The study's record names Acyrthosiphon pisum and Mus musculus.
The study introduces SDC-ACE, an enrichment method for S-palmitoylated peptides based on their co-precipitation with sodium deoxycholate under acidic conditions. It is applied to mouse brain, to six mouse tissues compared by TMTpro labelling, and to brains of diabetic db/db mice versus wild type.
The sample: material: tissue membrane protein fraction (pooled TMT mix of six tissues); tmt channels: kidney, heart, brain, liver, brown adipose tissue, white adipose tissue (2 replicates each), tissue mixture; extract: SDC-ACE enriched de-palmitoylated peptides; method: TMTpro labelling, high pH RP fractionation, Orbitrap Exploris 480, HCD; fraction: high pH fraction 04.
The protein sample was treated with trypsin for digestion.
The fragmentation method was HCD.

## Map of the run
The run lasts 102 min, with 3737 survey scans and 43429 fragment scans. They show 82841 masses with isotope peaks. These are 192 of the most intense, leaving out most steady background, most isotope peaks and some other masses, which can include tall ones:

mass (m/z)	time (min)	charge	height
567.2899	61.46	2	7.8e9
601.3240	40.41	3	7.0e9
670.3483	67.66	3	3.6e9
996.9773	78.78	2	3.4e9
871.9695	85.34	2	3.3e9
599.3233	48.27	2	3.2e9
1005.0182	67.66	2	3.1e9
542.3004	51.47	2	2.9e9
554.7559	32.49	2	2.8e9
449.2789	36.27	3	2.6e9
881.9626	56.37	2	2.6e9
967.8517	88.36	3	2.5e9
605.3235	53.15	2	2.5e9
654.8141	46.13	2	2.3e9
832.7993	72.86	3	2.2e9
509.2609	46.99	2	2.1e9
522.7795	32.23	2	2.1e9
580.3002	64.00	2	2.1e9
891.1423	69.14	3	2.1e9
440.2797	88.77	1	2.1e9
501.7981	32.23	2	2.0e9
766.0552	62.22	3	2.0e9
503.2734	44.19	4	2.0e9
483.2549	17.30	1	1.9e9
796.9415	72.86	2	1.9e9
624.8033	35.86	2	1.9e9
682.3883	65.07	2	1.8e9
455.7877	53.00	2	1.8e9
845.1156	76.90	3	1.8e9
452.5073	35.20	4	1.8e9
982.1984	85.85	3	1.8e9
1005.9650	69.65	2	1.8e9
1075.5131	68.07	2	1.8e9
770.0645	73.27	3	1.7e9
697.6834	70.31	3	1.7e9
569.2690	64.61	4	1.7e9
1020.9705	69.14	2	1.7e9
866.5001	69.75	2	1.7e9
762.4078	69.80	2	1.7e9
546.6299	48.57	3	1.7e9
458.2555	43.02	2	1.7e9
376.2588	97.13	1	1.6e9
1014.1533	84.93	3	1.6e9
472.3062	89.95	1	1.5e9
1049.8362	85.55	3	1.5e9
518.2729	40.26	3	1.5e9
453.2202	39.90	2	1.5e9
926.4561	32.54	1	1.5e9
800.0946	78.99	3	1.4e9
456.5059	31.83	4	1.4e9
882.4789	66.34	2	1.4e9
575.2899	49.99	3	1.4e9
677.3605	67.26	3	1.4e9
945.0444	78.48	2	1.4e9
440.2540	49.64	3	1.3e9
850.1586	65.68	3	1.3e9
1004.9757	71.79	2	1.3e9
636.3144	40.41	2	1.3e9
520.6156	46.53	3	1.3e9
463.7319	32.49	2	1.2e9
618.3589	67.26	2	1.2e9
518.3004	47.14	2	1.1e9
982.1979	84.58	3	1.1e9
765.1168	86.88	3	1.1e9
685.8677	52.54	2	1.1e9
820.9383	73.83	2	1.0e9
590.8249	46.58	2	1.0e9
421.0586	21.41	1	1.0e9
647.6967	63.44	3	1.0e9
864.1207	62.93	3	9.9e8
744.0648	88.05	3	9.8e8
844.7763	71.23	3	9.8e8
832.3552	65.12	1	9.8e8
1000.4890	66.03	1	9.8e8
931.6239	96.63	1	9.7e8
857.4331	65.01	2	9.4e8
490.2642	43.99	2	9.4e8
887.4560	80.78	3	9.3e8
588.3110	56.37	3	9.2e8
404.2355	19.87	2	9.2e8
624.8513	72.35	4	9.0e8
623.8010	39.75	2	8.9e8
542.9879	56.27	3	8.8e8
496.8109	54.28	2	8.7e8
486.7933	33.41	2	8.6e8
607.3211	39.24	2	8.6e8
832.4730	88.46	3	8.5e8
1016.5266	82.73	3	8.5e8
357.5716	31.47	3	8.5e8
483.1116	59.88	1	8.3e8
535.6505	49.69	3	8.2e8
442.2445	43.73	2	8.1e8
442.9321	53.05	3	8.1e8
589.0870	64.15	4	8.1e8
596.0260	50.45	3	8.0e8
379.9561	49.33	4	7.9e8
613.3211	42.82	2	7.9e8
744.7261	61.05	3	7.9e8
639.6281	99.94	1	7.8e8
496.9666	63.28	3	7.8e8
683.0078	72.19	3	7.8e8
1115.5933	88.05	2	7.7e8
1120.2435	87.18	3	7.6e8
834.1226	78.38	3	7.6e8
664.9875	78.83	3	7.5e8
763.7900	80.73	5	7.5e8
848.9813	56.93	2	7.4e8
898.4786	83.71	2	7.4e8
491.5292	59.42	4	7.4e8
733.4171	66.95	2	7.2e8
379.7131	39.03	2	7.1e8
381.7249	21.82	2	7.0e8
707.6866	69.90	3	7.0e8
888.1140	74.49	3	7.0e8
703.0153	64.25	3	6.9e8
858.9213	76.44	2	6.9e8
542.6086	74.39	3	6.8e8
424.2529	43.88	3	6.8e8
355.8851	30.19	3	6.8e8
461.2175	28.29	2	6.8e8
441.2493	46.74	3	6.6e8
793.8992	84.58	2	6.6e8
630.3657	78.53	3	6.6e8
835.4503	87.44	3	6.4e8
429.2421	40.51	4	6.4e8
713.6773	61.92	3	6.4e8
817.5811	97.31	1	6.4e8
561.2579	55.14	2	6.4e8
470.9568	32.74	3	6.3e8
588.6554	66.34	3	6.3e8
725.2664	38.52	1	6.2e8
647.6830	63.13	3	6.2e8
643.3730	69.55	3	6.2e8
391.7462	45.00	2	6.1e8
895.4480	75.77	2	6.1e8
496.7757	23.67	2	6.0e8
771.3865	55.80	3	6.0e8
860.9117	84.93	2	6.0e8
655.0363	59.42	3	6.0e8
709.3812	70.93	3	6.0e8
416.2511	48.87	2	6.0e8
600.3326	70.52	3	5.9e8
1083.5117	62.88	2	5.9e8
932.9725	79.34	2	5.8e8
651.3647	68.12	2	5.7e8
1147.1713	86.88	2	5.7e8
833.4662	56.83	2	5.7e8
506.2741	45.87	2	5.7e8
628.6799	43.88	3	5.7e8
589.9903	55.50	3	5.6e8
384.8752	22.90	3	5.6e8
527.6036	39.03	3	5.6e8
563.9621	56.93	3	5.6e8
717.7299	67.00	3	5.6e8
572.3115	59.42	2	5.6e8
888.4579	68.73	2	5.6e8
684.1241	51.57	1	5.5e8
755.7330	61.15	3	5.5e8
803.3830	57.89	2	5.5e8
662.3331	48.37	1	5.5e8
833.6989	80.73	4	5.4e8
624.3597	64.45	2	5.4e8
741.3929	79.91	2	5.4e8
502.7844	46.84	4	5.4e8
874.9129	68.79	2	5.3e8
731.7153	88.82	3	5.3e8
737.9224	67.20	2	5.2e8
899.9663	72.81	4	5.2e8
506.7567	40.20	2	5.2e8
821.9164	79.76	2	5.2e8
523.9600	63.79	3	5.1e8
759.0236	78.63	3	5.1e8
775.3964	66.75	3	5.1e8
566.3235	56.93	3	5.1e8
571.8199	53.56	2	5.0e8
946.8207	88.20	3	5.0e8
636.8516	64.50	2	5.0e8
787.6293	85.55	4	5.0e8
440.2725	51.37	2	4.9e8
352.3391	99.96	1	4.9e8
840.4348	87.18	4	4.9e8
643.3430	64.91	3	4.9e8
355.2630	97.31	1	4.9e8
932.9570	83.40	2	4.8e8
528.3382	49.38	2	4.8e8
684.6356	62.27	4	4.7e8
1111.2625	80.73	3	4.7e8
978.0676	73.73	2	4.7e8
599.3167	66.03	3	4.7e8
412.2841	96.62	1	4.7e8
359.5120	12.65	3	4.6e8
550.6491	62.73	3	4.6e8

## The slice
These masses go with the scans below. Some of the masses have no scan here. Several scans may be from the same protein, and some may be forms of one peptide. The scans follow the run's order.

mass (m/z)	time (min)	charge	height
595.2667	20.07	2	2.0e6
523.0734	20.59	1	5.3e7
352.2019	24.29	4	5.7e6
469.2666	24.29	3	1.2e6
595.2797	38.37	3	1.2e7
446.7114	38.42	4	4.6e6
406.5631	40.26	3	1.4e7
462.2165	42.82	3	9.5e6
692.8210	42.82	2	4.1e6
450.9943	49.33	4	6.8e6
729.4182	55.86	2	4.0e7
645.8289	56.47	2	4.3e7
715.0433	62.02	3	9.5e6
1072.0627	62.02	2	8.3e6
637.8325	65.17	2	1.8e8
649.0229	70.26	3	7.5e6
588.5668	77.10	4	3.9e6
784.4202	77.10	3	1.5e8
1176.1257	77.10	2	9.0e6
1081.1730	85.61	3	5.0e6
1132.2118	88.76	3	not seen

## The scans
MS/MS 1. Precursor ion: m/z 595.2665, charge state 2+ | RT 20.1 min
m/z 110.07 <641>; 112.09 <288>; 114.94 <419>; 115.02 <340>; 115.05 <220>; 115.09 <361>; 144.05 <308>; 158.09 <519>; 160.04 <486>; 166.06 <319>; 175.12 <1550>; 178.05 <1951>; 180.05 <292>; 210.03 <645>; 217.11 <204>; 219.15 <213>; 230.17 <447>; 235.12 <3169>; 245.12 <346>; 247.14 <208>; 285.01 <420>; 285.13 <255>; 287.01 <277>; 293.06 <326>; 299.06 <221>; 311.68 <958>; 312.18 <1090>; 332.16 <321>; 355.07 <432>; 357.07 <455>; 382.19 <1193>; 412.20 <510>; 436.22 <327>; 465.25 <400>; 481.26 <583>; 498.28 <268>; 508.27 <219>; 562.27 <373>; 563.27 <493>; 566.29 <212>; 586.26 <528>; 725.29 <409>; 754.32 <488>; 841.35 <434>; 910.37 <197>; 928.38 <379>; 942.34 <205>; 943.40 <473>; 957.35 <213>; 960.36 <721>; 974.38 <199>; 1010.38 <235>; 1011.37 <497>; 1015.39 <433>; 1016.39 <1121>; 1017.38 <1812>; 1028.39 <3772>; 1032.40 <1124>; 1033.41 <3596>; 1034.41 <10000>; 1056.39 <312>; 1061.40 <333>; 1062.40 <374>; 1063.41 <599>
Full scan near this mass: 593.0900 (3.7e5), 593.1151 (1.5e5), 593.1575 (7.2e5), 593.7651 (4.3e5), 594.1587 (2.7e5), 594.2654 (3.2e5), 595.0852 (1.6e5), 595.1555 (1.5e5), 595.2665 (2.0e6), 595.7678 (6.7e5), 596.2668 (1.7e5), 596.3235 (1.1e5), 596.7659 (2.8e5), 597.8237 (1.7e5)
Ions assigned: 175.12 y1; 436.22 y4; 725.29 y6; 465.25 b1; 754.32 b3; 841.35 b4; 928.38 b5; 158.09 y1-NH3; 245.12 y2-NH3; 332.16 y3-NH3; 910.37 b5-H2O; 566.29 a2; 586.26 prec-H2O++; 112.09 imm. R-NH3
Proposed peptides:
1) [TMTpro]-C[Carbamidomethyl]EC[Carbamidomethyl]SSSR (0.90)

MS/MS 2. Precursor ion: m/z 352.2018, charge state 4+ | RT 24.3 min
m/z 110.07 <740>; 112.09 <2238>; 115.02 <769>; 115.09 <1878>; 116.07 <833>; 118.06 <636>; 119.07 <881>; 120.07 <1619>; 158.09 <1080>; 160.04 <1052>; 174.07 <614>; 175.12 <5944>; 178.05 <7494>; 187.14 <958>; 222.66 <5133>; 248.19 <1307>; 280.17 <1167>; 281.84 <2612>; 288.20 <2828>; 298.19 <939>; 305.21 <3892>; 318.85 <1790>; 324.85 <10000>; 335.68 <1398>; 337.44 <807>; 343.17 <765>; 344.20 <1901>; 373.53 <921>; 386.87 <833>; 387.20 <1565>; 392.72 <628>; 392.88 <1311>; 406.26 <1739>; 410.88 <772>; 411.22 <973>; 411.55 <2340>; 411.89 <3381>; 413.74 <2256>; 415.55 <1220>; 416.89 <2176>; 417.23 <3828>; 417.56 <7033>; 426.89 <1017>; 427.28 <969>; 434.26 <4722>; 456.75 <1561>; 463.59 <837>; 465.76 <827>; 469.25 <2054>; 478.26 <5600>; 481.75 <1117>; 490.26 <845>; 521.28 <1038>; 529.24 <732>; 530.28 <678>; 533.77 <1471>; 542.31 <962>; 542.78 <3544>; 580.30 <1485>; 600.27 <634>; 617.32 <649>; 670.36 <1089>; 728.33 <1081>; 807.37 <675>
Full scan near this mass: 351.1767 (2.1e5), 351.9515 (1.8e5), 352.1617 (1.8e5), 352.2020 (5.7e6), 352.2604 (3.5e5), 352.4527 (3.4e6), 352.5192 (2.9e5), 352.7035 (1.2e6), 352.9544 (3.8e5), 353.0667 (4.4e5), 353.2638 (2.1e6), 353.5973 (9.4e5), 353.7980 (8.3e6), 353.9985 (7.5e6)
Ions assigned: 175.12 y1; 288.20 y2; 222.66 y3++; 280.17 y4++; 344.20 y5++; 281.84 y6+++; 324.85 y7+++; 434.26 b1; 481.75 b5++; 373.53 b6+++; 158.09 y1-NH3; 427.28 y3-NH3; 542.31 y4-NH3; 670.36 y5-NH3; 335.68 y5-NH3++; 413.74 y6-NH3++; 478.26 y7-NH3++; 406.26 a1; 529.24 internal ERQD; 112.09 imm. R-NH3; 305.21 tag ion
Proposed peptides:
1) [TMTpro]-EERQDRLR (0.98)

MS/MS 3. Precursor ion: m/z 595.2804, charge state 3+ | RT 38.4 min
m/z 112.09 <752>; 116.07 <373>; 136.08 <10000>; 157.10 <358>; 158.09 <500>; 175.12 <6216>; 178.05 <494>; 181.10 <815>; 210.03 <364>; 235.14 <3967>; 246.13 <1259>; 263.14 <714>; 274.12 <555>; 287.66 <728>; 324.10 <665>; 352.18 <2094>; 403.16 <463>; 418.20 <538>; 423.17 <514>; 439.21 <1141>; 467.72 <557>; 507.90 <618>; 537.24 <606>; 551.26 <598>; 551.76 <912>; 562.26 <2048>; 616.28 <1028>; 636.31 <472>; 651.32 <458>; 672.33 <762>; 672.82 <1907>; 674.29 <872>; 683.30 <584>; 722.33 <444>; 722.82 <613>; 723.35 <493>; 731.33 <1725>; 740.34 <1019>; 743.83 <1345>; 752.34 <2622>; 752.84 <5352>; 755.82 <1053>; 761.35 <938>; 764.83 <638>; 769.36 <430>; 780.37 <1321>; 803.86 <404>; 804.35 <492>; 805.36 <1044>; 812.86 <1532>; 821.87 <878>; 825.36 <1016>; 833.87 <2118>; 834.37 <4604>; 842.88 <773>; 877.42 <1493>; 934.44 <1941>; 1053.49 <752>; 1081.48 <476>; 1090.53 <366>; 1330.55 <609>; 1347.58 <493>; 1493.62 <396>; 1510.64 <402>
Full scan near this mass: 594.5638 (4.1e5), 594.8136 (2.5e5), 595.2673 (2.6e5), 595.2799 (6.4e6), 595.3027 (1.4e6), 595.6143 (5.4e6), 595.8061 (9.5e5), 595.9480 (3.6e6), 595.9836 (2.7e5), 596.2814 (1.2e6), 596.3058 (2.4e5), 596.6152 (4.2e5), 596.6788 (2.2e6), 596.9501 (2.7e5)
Ions assigned: 175.12 y1; 418.20 y3; 287.66 y4++; 352.18 y5++; 761.35 y11++; 507.90 y11+++; 842.88 y12++; 562.26 y12+++; 263.14 b2; 423.17 b3; 1081.48 b8; 805.36 b12++; 158.09 y1-NH3; 551.26 y8-H2O++; 551.76 y8-NH3++; 616.28 y9-NH3++; 672.33 y10-H2O++; 672.82 y10-NH3++; 752.34 y11-H2O++; 752.84 y11-NH3++; 833.87 y12-H2O++; 834.37 y12-NH3++; 235.14 a2; 1053.49 a8; 246.13 internal C[Carbamidomethyl]L-CO; 274.12 internal C[Carbamidomethyl]L; 324.10 internal YC[Carbamidomethyl]; 403.16 internal C[Carbamidomethyl]LE; 112.09 imm. R-NH3; 136.08 imm. Y
Proposed peptides:
1) VYC[Carbamidomethyl]LEMREERQDR (0.99)

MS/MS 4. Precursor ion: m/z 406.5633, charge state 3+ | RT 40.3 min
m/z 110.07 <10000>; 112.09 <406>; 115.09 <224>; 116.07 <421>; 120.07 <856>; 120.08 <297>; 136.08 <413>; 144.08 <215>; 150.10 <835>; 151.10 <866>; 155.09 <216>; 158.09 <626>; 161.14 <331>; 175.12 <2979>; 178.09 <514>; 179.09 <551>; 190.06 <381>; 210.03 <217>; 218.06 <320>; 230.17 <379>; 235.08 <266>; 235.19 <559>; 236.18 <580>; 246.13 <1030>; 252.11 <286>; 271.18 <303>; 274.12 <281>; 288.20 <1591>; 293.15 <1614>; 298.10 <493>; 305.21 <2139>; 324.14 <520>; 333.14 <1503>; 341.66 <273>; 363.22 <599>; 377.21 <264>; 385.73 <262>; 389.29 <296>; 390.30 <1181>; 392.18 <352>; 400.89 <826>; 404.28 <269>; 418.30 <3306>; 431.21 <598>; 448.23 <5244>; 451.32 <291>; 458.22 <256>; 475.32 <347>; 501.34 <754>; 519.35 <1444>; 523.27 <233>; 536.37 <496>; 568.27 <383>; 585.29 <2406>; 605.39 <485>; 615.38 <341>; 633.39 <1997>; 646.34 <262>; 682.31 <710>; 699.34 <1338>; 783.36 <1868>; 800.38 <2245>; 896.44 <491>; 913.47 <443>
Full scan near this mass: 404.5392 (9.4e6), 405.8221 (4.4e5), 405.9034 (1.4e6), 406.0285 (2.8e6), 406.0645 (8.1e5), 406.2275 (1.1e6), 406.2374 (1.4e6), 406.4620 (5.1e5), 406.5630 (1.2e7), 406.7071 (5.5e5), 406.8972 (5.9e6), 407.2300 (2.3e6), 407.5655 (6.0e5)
Ions assigned: 175.12 y1; 288.20 y2; 448.23 y3; 585.29 y4; 293.15 y4++; 699.34 y5; 800.38 y6; 418.30 b1; 519.35 b2; 633.39 b3; 385.73 b4++; 158.09 y1-NH3; 271.18 y2-NH3; 431.21 y3-NH3; 568.27 y4-NH3; 682.31 y5-NH3; 341.66 y5-NH3++; 783.36 y6-NH3; 392.18 y6-NH3++; 501.34 b2-H2O; 615.38 b3-H2O; 377.21 b4-NH3++; 390.30 a1; 605.39 a3; 400.89 prec-NH3+++; 246.13 internal C[Carbamidomethyl]L-CO; 252.11 internal NH; 274.12 internal C[Carbamidomethyl]L; 298.10 internal HC[Carbamidomethyl]; 110.07 imm. H; 112.09 imm. R-NH3; 305.21 tag ion
Proposed peptides:
1) [TMTpro]-LTNHC[Carbamidomethyl]LR (0.99)

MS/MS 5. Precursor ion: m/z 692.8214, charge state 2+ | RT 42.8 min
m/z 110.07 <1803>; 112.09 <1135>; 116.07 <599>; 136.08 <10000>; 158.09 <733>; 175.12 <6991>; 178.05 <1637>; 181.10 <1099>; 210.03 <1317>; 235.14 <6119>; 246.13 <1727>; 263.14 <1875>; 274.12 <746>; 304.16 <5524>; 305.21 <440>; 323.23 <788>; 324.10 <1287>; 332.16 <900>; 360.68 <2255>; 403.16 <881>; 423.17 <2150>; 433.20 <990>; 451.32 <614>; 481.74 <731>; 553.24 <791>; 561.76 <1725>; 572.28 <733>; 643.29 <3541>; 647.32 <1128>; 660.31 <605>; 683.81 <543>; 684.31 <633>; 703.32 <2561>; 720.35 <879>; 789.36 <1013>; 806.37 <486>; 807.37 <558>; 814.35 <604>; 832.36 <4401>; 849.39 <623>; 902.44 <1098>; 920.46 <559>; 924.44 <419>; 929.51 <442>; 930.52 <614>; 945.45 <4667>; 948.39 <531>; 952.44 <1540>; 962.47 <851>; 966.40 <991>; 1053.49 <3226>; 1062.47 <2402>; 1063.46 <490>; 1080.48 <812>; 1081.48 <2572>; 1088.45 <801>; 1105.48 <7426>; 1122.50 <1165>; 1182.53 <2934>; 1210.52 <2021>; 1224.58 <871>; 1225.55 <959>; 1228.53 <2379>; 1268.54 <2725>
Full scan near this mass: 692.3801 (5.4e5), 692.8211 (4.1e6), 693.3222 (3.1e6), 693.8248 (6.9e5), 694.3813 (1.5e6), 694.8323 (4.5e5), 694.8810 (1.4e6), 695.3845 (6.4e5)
Relative to scan 3, the neutral mass is about 399.19 Da lighter. The peaks in common include scan 3's b2, b3, b8 and y1. Moved by the same mass, divided by the ion's charge: scan 3's y11++ to 561.76 (y8++ here), y12++ to 643.29 (y9++ here).
Ions assigned: 175.12 y1; 304.16 y2; 433.20 y3; 720.35 y5; 360.68 y5++; 849.39 y6; 962.47 y7; 481.74 y7++; 1122.50 y8; 561.76 y8++; 643.29 y9++; 263.14 b2; 423.17 b3; 952.44 b7; 1081.48 b8; 1210.52 b9; 158.09 y1-NH3; 572.28 y4-NH3; 703.32 y5-NH3; 832.36 y6-NH3; 945.45 y7-NH3; 1105.48 y8-NH3; 553.24 y8-NH3++; 1268.54 y9-NH3; 1063.46 b8-H2O; 235.14 a2; 924.44 a7; 1053.49 a8; 1182.53 a9; 683.81 prec-H2O++; 684.31 prec-NH3++; 246.13 internal C[Carbamidomethyl]L-CO; 274.12 internal C[Carbamidomethyl]L; 324.10 internal YC[Carbamidomethyl]; 403.16 internal C[Carbamidomethyl]LE; 112.09 imm. R-NH3; 136.08 imm. Y
Proposed peptides:
1) VYC[Carbamidomethyl]LEMREER (0.99)

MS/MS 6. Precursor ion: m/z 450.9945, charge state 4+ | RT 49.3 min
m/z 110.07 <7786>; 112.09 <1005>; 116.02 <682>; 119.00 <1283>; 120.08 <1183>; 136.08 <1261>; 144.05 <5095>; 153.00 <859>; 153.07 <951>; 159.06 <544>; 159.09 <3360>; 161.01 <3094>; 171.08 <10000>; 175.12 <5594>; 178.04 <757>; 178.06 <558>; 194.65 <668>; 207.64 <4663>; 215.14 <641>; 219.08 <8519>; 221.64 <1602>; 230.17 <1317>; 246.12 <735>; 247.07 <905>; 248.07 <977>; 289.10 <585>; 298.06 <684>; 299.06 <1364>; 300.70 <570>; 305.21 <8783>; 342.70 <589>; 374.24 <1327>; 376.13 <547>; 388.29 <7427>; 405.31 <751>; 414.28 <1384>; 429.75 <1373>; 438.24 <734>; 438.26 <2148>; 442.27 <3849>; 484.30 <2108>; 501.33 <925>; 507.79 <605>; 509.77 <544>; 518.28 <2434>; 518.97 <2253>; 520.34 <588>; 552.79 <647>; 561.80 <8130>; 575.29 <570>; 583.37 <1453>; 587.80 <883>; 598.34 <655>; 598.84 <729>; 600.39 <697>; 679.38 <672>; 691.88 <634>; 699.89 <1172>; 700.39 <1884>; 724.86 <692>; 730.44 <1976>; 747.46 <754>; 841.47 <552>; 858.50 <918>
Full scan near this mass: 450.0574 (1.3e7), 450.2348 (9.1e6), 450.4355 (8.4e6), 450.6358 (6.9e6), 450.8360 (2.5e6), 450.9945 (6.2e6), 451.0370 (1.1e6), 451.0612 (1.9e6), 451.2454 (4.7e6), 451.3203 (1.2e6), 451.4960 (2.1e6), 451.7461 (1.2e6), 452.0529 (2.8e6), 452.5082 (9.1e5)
Ions assigned: none made
Proposed peptides: none found

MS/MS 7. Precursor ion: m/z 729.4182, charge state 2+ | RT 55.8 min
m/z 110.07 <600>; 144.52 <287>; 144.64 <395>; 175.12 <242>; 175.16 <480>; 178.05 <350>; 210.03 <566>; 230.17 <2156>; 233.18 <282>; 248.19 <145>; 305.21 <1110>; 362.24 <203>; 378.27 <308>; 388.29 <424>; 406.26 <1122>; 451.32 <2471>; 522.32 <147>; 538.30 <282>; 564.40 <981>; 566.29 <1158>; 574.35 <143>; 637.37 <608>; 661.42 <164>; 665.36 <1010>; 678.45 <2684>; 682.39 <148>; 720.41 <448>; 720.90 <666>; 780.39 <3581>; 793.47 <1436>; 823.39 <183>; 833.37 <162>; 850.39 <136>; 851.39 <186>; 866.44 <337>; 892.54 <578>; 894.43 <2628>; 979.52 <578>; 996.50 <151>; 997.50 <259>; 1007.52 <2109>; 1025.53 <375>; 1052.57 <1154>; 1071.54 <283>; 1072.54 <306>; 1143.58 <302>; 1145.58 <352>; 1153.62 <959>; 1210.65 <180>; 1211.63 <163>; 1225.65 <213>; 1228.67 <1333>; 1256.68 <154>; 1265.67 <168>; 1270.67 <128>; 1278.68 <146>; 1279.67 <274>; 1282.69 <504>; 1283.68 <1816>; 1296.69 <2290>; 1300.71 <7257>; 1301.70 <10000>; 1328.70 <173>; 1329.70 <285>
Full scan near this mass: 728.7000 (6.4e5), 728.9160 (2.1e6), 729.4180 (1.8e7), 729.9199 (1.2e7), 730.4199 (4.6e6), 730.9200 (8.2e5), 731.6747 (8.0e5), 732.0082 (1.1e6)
Ions assigned: 451.32 y1; 564.40 y2; 678.45 y3; 793.47 y4; 892.54 y5; 1052.57 y6; 406.26 b1; 566.29 b2; 665.36 b3; 780.39 b4; 894.43 b5; 1007.52 b6; 661.42 y3-NH3; 378.27 a1; 538.30 a2; 637.37 a3; 866.44 a5; 979.52 a6; 720.41 prec-H2O++; 720.90 prec-NH3++; 305.21 tag ion
Proposed peptides:
1) [TMTpro]-TC[Carbamidomethyl]VDNLK[TMTpro] (0.99)

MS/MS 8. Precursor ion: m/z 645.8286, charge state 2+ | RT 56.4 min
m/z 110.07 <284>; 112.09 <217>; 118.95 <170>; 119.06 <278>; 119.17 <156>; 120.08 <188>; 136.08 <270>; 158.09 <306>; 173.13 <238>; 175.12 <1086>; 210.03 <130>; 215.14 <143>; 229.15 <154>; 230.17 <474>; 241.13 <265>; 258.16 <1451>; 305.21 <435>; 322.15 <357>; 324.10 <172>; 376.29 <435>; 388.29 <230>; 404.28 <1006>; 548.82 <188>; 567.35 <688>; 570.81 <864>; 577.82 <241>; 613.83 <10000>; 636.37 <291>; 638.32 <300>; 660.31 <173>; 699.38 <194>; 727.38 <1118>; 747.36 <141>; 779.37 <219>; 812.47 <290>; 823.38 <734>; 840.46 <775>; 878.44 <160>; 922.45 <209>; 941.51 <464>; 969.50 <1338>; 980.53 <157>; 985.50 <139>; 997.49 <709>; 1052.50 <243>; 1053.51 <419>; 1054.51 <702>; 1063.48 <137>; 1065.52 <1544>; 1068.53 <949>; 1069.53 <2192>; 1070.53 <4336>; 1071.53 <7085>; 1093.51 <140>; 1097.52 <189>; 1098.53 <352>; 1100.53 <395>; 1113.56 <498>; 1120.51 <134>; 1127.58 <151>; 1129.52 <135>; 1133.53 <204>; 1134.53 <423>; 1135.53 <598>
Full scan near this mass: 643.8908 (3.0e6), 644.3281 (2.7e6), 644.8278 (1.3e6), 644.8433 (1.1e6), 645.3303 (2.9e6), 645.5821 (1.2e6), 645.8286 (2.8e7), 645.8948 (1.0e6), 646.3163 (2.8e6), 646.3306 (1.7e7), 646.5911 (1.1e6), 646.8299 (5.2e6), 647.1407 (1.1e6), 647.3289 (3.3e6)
Ions assigned: 175.12 y1; 322.15 y2; 404.28 b1; 567.35 b2; 727.38 b3; 840.46 b4; 969.50 b5; 158.09 y1-NH3; 258.16 y2-CH4SO; 660.31 y5-CH4SO; 823.38 y6-CH4SO; 1098.53 b6-H2O; 376.29 a1; 699.38 a3; 812.47 a4; 941.51 a5; 613.83 prec-CH4SO++; 112.09 imm. R-NH3; 136.08 imm. Y; 305.21 tag ion
Proposed peptides:
1) [TMTpro]-VYC[Carbamidomethyl]LEM[Oxidation]R (0.99)

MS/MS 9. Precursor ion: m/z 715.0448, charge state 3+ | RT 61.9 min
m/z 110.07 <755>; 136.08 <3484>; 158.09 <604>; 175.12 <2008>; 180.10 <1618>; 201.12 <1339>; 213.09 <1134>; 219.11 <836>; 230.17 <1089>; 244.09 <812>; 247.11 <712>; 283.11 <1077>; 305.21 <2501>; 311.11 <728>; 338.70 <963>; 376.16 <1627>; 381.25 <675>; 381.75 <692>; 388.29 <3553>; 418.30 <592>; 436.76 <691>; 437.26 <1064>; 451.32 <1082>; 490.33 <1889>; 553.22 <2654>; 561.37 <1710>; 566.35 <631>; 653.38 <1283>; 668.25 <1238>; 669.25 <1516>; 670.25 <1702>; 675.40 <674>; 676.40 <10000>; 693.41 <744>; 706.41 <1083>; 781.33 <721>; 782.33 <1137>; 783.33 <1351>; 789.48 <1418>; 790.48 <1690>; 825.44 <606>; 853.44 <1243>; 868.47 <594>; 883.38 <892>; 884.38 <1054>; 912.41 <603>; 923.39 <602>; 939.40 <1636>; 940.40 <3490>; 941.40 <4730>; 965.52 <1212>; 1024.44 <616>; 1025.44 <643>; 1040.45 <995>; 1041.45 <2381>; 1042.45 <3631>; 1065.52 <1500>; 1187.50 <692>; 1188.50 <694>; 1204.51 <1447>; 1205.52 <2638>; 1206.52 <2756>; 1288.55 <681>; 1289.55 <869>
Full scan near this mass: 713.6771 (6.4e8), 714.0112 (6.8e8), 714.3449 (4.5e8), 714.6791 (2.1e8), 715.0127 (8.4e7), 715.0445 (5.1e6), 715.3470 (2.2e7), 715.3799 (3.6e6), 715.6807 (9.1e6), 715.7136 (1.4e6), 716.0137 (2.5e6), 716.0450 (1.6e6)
Ions assigned: 451.32 y1; 566.35 y2; 653.38 y3; 868.47 y5; 965.52 y6; 418.30 b1; 693.41 b4; 853.44 b5; 1065.52 b7; 675.40 b4-H2O; 825.44 a5; 305.21 tag ion
Proposed peptides:
1) [TMTpro]-LTSSC[Carbamidomethyl]PDLPSQSDK[TMTpro] (0.90)

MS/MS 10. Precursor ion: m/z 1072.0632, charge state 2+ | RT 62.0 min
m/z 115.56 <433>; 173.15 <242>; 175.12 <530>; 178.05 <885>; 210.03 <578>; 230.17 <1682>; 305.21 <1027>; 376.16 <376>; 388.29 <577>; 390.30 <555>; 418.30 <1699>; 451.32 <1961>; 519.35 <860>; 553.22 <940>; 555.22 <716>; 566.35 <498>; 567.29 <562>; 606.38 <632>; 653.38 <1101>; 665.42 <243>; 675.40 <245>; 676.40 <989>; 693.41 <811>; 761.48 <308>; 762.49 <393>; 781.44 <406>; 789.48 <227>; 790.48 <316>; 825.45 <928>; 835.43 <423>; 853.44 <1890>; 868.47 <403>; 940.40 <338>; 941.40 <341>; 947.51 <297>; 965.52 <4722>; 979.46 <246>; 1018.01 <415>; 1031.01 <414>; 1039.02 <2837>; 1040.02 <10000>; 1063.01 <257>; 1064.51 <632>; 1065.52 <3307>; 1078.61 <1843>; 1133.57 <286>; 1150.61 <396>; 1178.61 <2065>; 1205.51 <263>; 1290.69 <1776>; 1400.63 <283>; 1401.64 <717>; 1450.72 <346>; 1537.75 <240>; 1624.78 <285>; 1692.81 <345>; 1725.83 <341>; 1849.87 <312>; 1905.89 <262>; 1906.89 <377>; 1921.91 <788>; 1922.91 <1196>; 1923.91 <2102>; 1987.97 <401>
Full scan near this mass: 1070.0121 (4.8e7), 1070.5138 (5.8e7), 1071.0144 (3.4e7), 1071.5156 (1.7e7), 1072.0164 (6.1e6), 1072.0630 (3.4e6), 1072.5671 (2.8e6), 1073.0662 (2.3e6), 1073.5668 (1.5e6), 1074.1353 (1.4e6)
Same neutral mass as scan 9, at another charge and at about the same time. The peaks in common include that scan's b4, b5, b7, y1, y2, y3, y5 and y6.
Ions assigned: 451.32 y1; 566.35 y2; 653.38 y3; 781.44 y4; 868.47 y5; 965.52 y6; 1078.61 y7; 1290.69 y9; 1450.72 y10; 1537.75 y11; 1624.78 y12; 1725.83 y13; 418.30 b1; 519.35 b2; 606.38 b3; 693.41 b4; 853.44 b5; 1065.52 b7; 1178.61 b8; 1692.81 b13; 947.51 y6-H2O; 675.40 b4-H2O; 835.43 b5-H2O; 390.30 a1; 665.42 a4; 825.45 a5; 1150.61 a8; 305.21 tag ion
Proposed peptides:
1) [TMTpro]-LTSSC[Carbamidomethyl]PDLPSQSDK[TMTpro] (0.99)

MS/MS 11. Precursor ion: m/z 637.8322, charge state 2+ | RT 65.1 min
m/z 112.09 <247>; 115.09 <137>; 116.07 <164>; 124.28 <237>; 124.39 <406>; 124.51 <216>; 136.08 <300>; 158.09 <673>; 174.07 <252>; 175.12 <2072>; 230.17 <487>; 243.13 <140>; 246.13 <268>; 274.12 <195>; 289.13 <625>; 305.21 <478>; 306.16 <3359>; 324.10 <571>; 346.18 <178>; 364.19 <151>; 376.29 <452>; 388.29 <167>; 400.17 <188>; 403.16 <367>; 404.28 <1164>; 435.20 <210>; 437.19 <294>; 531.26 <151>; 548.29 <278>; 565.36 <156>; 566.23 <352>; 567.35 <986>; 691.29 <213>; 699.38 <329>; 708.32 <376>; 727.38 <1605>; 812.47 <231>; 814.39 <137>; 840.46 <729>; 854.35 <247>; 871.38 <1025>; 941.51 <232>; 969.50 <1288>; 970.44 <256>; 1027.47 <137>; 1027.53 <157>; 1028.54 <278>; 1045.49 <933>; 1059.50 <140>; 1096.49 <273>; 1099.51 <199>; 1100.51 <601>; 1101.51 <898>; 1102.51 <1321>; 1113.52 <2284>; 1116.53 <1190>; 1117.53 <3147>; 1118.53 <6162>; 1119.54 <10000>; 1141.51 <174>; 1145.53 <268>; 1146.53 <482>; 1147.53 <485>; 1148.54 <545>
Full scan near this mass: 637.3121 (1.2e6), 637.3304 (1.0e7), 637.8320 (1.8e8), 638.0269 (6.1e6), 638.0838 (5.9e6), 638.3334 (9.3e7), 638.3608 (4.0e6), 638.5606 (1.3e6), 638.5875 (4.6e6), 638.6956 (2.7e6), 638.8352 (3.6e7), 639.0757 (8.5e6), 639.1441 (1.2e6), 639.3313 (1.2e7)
Compared with scan 8, this peptide measures about 15.99 Da lighter. Recurring here: that scan's b1, b2, b3, b4, b5 and y1. Shifted by that mass: scan 8's y2 to 306.16.
Ions assigned: 175.12 y1; 306.16 y2; 435.20 y3; 548.29 y4; 708.32 y5; 871.38 y6; 404.28 b1; 567.35 b2; 727.38 b3; 840.46 b4; 969.50 b5; 158.09 y1-NH3; 289.13 y2-NH3; 531.26 y4-NH3; 691.29 y5-NH3; 854.35 y6-NH3; 376.29 a1; 699.38 a3; 812.47 a4; 941.51 a5; 403.16 internal C[Carbamidomethyl]LE; 437.19 internal YC[Carbamidomethyl]L; 566.23 internal YC[Carbamidomethyl]LE; 112.09 imm. R-NH3; 136.08 imm. Y; 305.21 tag ion
Proposed peptides:
1) [TMTpro]-VYC[Carbamidomethyl]LEMR (0.99)

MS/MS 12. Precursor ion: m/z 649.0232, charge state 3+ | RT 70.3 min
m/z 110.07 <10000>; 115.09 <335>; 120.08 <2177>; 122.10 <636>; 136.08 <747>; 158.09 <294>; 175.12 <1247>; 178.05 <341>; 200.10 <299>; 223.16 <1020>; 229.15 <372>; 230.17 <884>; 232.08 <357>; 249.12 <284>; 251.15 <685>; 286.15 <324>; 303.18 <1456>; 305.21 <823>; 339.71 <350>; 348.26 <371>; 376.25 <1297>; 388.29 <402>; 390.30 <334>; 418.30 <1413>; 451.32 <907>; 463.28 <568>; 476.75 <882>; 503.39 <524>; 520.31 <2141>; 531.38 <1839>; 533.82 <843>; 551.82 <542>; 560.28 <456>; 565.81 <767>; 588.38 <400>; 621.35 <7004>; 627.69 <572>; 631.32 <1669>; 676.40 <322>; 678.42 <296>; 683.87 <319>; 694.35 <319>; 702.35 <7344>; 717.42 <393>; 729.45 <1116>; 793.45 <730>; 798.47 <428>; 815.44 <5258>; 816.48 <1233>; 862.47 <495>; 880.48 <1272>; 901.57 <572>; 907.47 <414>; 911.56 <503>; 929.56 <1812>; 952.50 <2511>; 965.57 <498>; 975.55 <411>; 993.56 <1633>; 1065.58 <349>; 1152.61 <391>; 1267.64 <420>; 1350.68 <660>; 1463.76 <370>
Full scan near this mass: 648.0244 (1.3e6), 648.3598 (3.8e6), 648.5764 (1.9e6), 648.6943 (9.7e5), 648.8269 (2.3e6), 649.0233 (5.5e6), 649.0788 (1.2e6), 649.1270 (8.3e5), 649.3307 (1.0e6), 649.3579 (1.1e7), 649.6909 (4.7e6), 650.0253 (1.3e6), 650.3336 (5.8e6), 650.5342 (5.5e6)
Ions assigned: 175.12 y1; 303.18 y2; 560.28 y4; 631.32 y5; 702.35 y6; 815.44 y7; 952.50 y8; 476.75 y8++; 1065.58 y9; 1152.61 y10; 1267.64 y11; 418.30 b1; 531.38 b2; 678.42 b3; 793.45 b4; 880.48 b5; 993.56 b6; 565.81 b7++; 158.09 y1-NH3; 286.15 y2-NH3; 1350.68 y12-CH4SO; 1463.76 y13-CH4SO; 729.45 b4-CH4SO; 816.48 b5-CH4SO; 862.47 b5-H2O; 929.56 b6-CH4SO; 975.55 b6-H2O; 390.30 a1; 503.39 a2; 965.57 a6; 627.69 prec-CH4SO+++; 200.10 internal AQ; 223.16 internal LH-CO; 251.15 internal LH; 110.07 imm. H; 305.21 tag ion
Proposed peptides:
1) [TMTpro]-LIM[Oxidation]DSLHIAAQEQR (0.99)

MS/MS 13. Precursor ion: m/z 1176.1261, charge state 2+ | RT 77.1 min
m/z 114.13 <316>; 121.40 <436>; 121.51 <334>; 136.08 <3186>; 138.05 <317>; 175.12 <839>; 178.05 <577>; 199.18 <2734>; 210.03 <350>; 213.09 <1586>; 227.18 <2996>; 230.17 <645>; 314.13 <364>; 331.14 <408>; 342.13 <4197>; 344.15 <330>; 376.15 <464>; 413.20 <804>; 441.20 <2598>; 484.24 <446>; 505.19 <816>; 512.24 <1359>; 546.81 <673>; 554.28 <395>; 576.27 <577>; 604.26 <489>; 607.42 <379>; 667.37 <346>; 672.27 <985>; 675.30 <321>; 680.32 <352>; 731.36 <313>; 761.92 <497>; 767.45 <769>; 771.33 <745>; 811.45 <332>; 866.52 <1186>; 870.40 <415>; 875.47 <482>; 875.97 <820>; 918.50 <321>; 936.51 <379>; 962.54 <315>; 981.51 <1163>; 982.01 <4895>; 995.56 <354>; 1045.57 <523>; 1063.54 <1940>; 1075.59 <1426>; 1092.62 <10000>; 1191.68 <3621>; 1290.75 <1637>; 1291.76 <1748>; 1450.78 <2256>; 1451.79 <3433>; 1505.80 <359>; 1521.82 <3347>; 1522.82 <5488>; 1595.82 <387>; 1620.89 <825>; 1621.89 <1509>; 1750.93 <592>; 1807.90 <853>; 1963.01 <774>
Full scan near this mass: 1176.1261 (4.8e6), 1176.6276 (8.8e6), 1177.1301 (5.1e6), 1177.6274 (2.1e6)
Ions assigned: 175.12 y1; 607.42 y2; 767.45 y3; 866.52 y4; 995.56 y5; 1092.62 y6; 1191.68 y7; 1290.75 y8; 1450.78 y9; 1521.82 y10; 1620.89 y11; 875.47 y12++; 981.51 y14++; 227.18 b2; 731.36 b6; 1075.59 y6-NH3; 199.18 a2; 213.09 internal PD; 331.14 internal VAC[Carbamidomethyl]; 342.13 internal PDE; 344.15 internal DEV; 376.15 internal YPD; 441.20 internal PDEV; 505.19 internal YPDE; 512.24 internal PDEVA; 672.27 internal PDEVAC[Carbamidomethyl]; 918.50 internal PEVC[Carbamidomethyl]K[TMTpro]; 136.08 imm. Y; 875.97 y12++ M+1; 1291.76 y8 M+1; 1451.79 y9 M+1; 1522.82 y10 M+1; 1621.89 y11 M+1
Proposed peptides:
1) ILYPDEVAC[Carbamidomethyl]VVPEVC[Carbamidomethyl]K[TMTpro]R (0.99)

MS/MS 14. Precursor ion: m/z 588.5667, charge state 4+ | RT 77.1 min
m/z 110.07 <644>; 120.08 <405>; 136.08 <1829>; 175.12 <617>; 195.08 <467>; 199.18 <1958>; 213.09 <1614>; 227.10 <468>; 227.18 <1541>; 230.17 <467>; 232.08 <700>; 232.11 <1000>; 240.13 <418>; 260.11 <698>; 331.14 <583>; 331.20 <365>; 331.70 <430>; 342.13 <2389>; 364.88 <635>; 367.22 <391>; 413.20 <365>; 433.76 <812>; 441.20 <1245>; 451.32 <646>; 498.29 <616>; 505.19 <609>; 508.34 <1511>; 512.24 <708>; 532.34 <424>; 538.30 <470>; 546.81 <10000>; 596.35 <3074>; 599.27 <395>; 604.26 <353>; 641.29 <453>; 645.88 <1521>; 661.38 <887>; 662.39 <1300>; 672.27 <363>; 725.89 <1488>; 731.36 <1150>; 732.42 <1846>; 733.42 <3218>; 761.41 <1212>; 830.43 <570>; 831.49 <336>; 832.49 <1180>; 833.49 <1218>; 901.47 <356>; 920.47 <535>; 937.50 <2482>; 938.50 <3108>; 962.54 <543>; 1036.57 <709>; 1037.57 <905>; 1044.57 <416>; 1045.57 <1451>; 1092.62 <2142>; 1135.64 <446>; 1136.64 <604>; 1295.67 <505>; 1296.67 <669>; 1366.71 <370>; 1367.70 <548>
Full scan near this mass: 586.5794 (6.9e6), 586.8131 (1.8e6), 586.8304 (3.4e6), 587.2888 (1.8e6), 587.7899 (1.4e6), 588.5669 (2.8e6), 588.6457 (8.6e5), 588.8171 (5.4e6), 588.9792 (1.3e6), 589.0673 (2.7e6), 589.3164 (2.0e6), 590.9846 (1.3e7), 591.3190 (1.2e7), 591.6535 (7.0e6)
Same neutral mass as scan 13, in a different charge state and at about the same time. Recurring here: scan 13's b2, b6, y1 and y6.
Ions assigned: 175.12 y1; 433.76 y4++; 498.29 y5++; 1092.62 y6; 546.81 y6++; 364.88 y6+++; 596.35 y7++; 645.88 y8++; 725.89 y9++; 761.41 y10++; 227.18 b2; 731.36 b6; 830.43 b7; 901.47 b8; 538.30 y6-NH3++; 199.18 a2; 213.09 internal PD; 227.10 internal PE; 232.08 internal AC[Carbamidomethyl]; 232.11 internal C[Carbamidomethyl]V-CO; 260.11 internal C[Carbamidomethyl]V; 331.14 internal VAC[Carbamidomethyl]; 342.13 internal PDE; 441.20 internal PDEV; 505.19 internal YPDE; 512.24 internal PDEVA; 672.27 internal PDEVAC[Carbamidomethyl]; 136.08 imm. Y
Proposed peptides:
1) ILYPDEVAC[Carbamidomethyl]VVPEVC[Carbamidomethyl]K[TMTpro]R (0.99)

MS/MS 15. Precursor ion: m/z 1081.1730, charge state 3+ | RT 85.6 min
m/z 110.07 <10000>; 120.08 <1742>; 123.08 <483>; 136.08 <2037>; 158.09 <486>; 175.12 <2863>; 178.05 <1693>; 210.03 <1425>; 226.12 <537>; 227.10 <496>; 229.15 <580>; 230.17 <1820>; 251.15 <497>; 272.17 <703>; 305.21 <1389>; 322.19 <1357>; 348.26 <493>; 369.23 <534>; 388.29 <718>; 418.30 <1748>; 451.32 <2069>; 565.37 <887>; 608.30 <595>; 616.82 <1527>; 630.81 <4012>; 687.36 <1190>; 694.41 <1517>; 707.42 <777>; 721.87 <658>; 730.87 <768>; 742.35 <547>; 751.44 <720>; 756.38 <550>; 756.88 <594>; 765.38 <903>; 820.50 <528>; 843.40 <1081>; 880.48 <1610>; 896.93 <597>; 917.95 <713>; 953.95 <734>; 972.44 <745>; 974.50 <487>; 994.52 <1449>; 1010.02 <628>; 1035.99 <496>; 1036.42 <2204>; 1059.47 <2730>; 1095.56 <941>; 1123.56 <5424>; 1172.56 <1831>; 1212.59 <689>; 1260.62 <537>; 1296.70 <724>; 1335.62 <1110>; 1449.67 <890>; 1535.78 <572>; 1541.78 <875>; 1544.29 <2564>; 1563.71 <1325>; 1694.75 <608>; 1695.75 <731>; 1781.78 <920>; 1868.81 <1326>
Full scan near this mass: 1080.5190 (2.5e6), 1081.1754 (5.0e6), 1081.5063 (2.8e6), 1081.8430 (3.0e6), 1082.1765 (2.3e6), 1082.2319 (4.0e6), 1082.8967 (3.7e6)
Ions assigned: 175.12 y1; 322.19 y2; 226.12 y3++; 742.35 y5; 843.40 y6; 972.44 y7; 1059.47 y8; 1172.56 y9; 1335.62 y10; 1449.67 y11; 1563.71 y12; 1694.75 y13; 1781.78 y14; 1868.81 y15; 418.30 b1; 565.37 b2; 694.41 b3; 751.44 b4; 880.48 b5; 994.52 b6; 1123.56 b7; 1260.62 b8; 630.81 b8++; 687.36 b9++; 730.87 b10++; 896.93 b13++; 953.95 b14++; 158.09 y1-NH3; 721.87 b10-H2O++; 765.38 b11-H2O++; 1095.56 a7; 251.15 internal HL; 110.07 imm. H; 120.08 imm. F; 136.08 imm. Y; 305.21 tag ion; 1695.75 y13 M+1
Proposed peptides:
1) [TMTpro]-LFEGENEHLSSMNNYLSETYQEFR (0.99)

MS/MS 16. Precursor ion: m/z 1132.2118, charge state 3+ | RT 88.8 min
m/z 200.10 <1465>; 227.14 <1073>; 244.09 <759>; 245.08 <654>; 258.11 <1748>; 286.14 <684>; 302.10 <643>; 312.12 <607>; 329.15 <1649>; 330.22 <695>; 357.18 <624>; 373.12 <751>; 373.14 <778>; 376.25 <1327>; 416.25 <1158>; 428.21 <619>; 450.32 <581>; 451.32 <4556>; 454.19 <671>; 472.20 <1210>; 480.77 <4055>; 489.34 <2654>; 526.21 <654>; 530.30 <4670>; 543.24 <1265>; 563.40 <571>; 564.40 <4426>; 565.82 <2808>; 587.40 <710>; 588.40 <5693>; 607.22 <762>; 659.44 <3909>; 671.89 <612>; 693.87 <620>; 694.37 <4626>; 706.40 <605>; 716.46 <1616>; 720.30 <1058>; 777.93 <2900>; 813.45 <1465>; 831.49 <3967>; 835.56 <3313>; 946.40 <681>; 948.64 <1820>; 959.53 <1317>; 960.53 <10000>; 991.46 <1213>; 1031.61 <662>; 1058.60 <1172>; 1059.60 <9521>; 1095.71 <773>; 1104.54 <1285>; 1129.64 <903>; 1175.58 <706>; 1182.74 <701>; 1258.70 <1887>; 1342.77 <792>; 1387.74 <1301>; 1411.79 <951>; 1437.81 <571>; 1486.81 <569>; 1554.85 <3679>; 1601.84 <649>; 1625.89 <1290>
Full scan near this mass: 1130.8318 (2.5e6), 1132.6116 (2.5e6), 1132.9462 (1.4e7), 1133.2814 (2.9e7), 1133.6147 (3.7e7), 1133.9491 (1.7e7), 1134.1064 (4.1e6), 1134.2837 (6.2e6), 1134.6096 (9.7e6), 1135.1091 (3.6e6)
Ions assigned: 376.25 b1; 588.40 b3; 659.44 b4; 716.46 b5
Proposed peptides:
1) [TMTpro]-AVLAGIYN[Deamidated]TTELVMMQDSSPDFEDTWR (0.25)
2) [TMTpro]-AVLAGIYNTTELVMMQ[Deamidated]DSSPDFEDTWR (0.15)

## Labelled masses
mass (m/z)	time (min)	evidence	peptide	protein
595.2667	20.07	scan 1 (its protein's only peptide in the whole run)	[TMTpro]-C[Carbamidomethyl]EC[Carbamidomethyl]SSSR	Itgav (rests on one peptide)
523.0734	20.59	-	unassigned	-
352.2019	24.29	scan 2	[TMTpro]-EERQDRLR	Mfn2
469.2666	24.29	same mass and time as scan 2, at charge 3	[TMTpro]-EERQDRLR	Mfn2
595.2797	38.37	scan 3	VYC[Carbamidomethyl]LEMREERQDR	Mfn2
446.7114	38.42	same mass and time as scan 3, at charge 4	VYC[Carbamidomethyl]LEMREERQDR	Mfn2
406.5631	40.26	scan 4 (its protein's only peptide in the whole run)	[TMTpro]-LTNHC[Carbamidomethyl]LR	Frmd5 (rests on one peptide)
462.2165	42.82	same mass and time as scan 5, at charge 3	VYC[Carbamidomethyl]LEMREER	Mfn2
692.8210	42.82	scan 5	VYC[Carbamidomethyl]LEMREER	Mfn2
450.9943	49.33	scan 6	unassigned	-
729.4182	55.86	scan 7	[TMTpro]-TC[Carbamidomethyl]VDNLK[TMTpro]	Iqgap2
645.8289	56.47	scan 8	[TMTpro]-VYC[Carbamidomethyl]LEM[Oxidation]R	Mfn2
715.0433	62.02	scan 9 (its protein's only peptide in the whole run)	[TMTpro]-LTSSC[Carbamidomethyl]PDLPSQSDK[TMTpro]	Stx17 (rests on one peptide)
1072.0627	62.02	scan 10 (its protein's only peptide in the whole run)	[TMTpro]-LTSSC[Carbamidomethyl]PDLPSQSDK[TMTpro]	Stx17 (rests on one peptide)
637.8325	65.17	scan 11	[TMTpro]-VYC[Carbamidomethyl]LEMR	Mfn2
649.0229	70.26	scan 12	[TMTpro]-LIM[Oxidation]DSLHIAAQEQR	Mfn2
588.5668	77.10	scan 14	ILYPDEVAC[Carbamidomethyl]VVPEVC[Carbamidomethyl]K[TMTpro]R	Slc5a2
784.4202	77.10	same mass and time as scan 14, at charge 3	ILYPDEVAC[Carbamidomethyl]VVPEVC[Carbamidomethyl]K[TMTpro]R	Slc5a2
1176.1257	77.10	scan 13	ILYPDEVAC[Carbamidomethyl]VVPEVC[Carbamidomethyl]K[TMTpro]R	Slc5a2
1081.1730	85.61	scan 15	[TMTpro]-LFEGENEHLSSMNNYLSETYQEFR	Iqgap2
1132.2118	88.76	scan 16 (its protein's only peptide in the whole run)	[TMTpro]-AVLAGIYN[Deamidated]TTELVMMQDSSPDFEDTWR (only a guess)	Coq9, if the peptide is right (rests on one peptide)

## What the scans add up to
- Scans 2, 3, 5, 8, 11 and 12: 5 peptides of Mitofusin-2 (Mfn2, Q80U63). These scans cover residues 374-402 of its 757 residues.
- Scans 7 and 15: 2 peptides of Ras GTPase-activating-like protein IQGAP2 (Iqgap2, Q3UQ44). These scans cover residues 1153-1176 and 1448-1454 of its 1575 residues.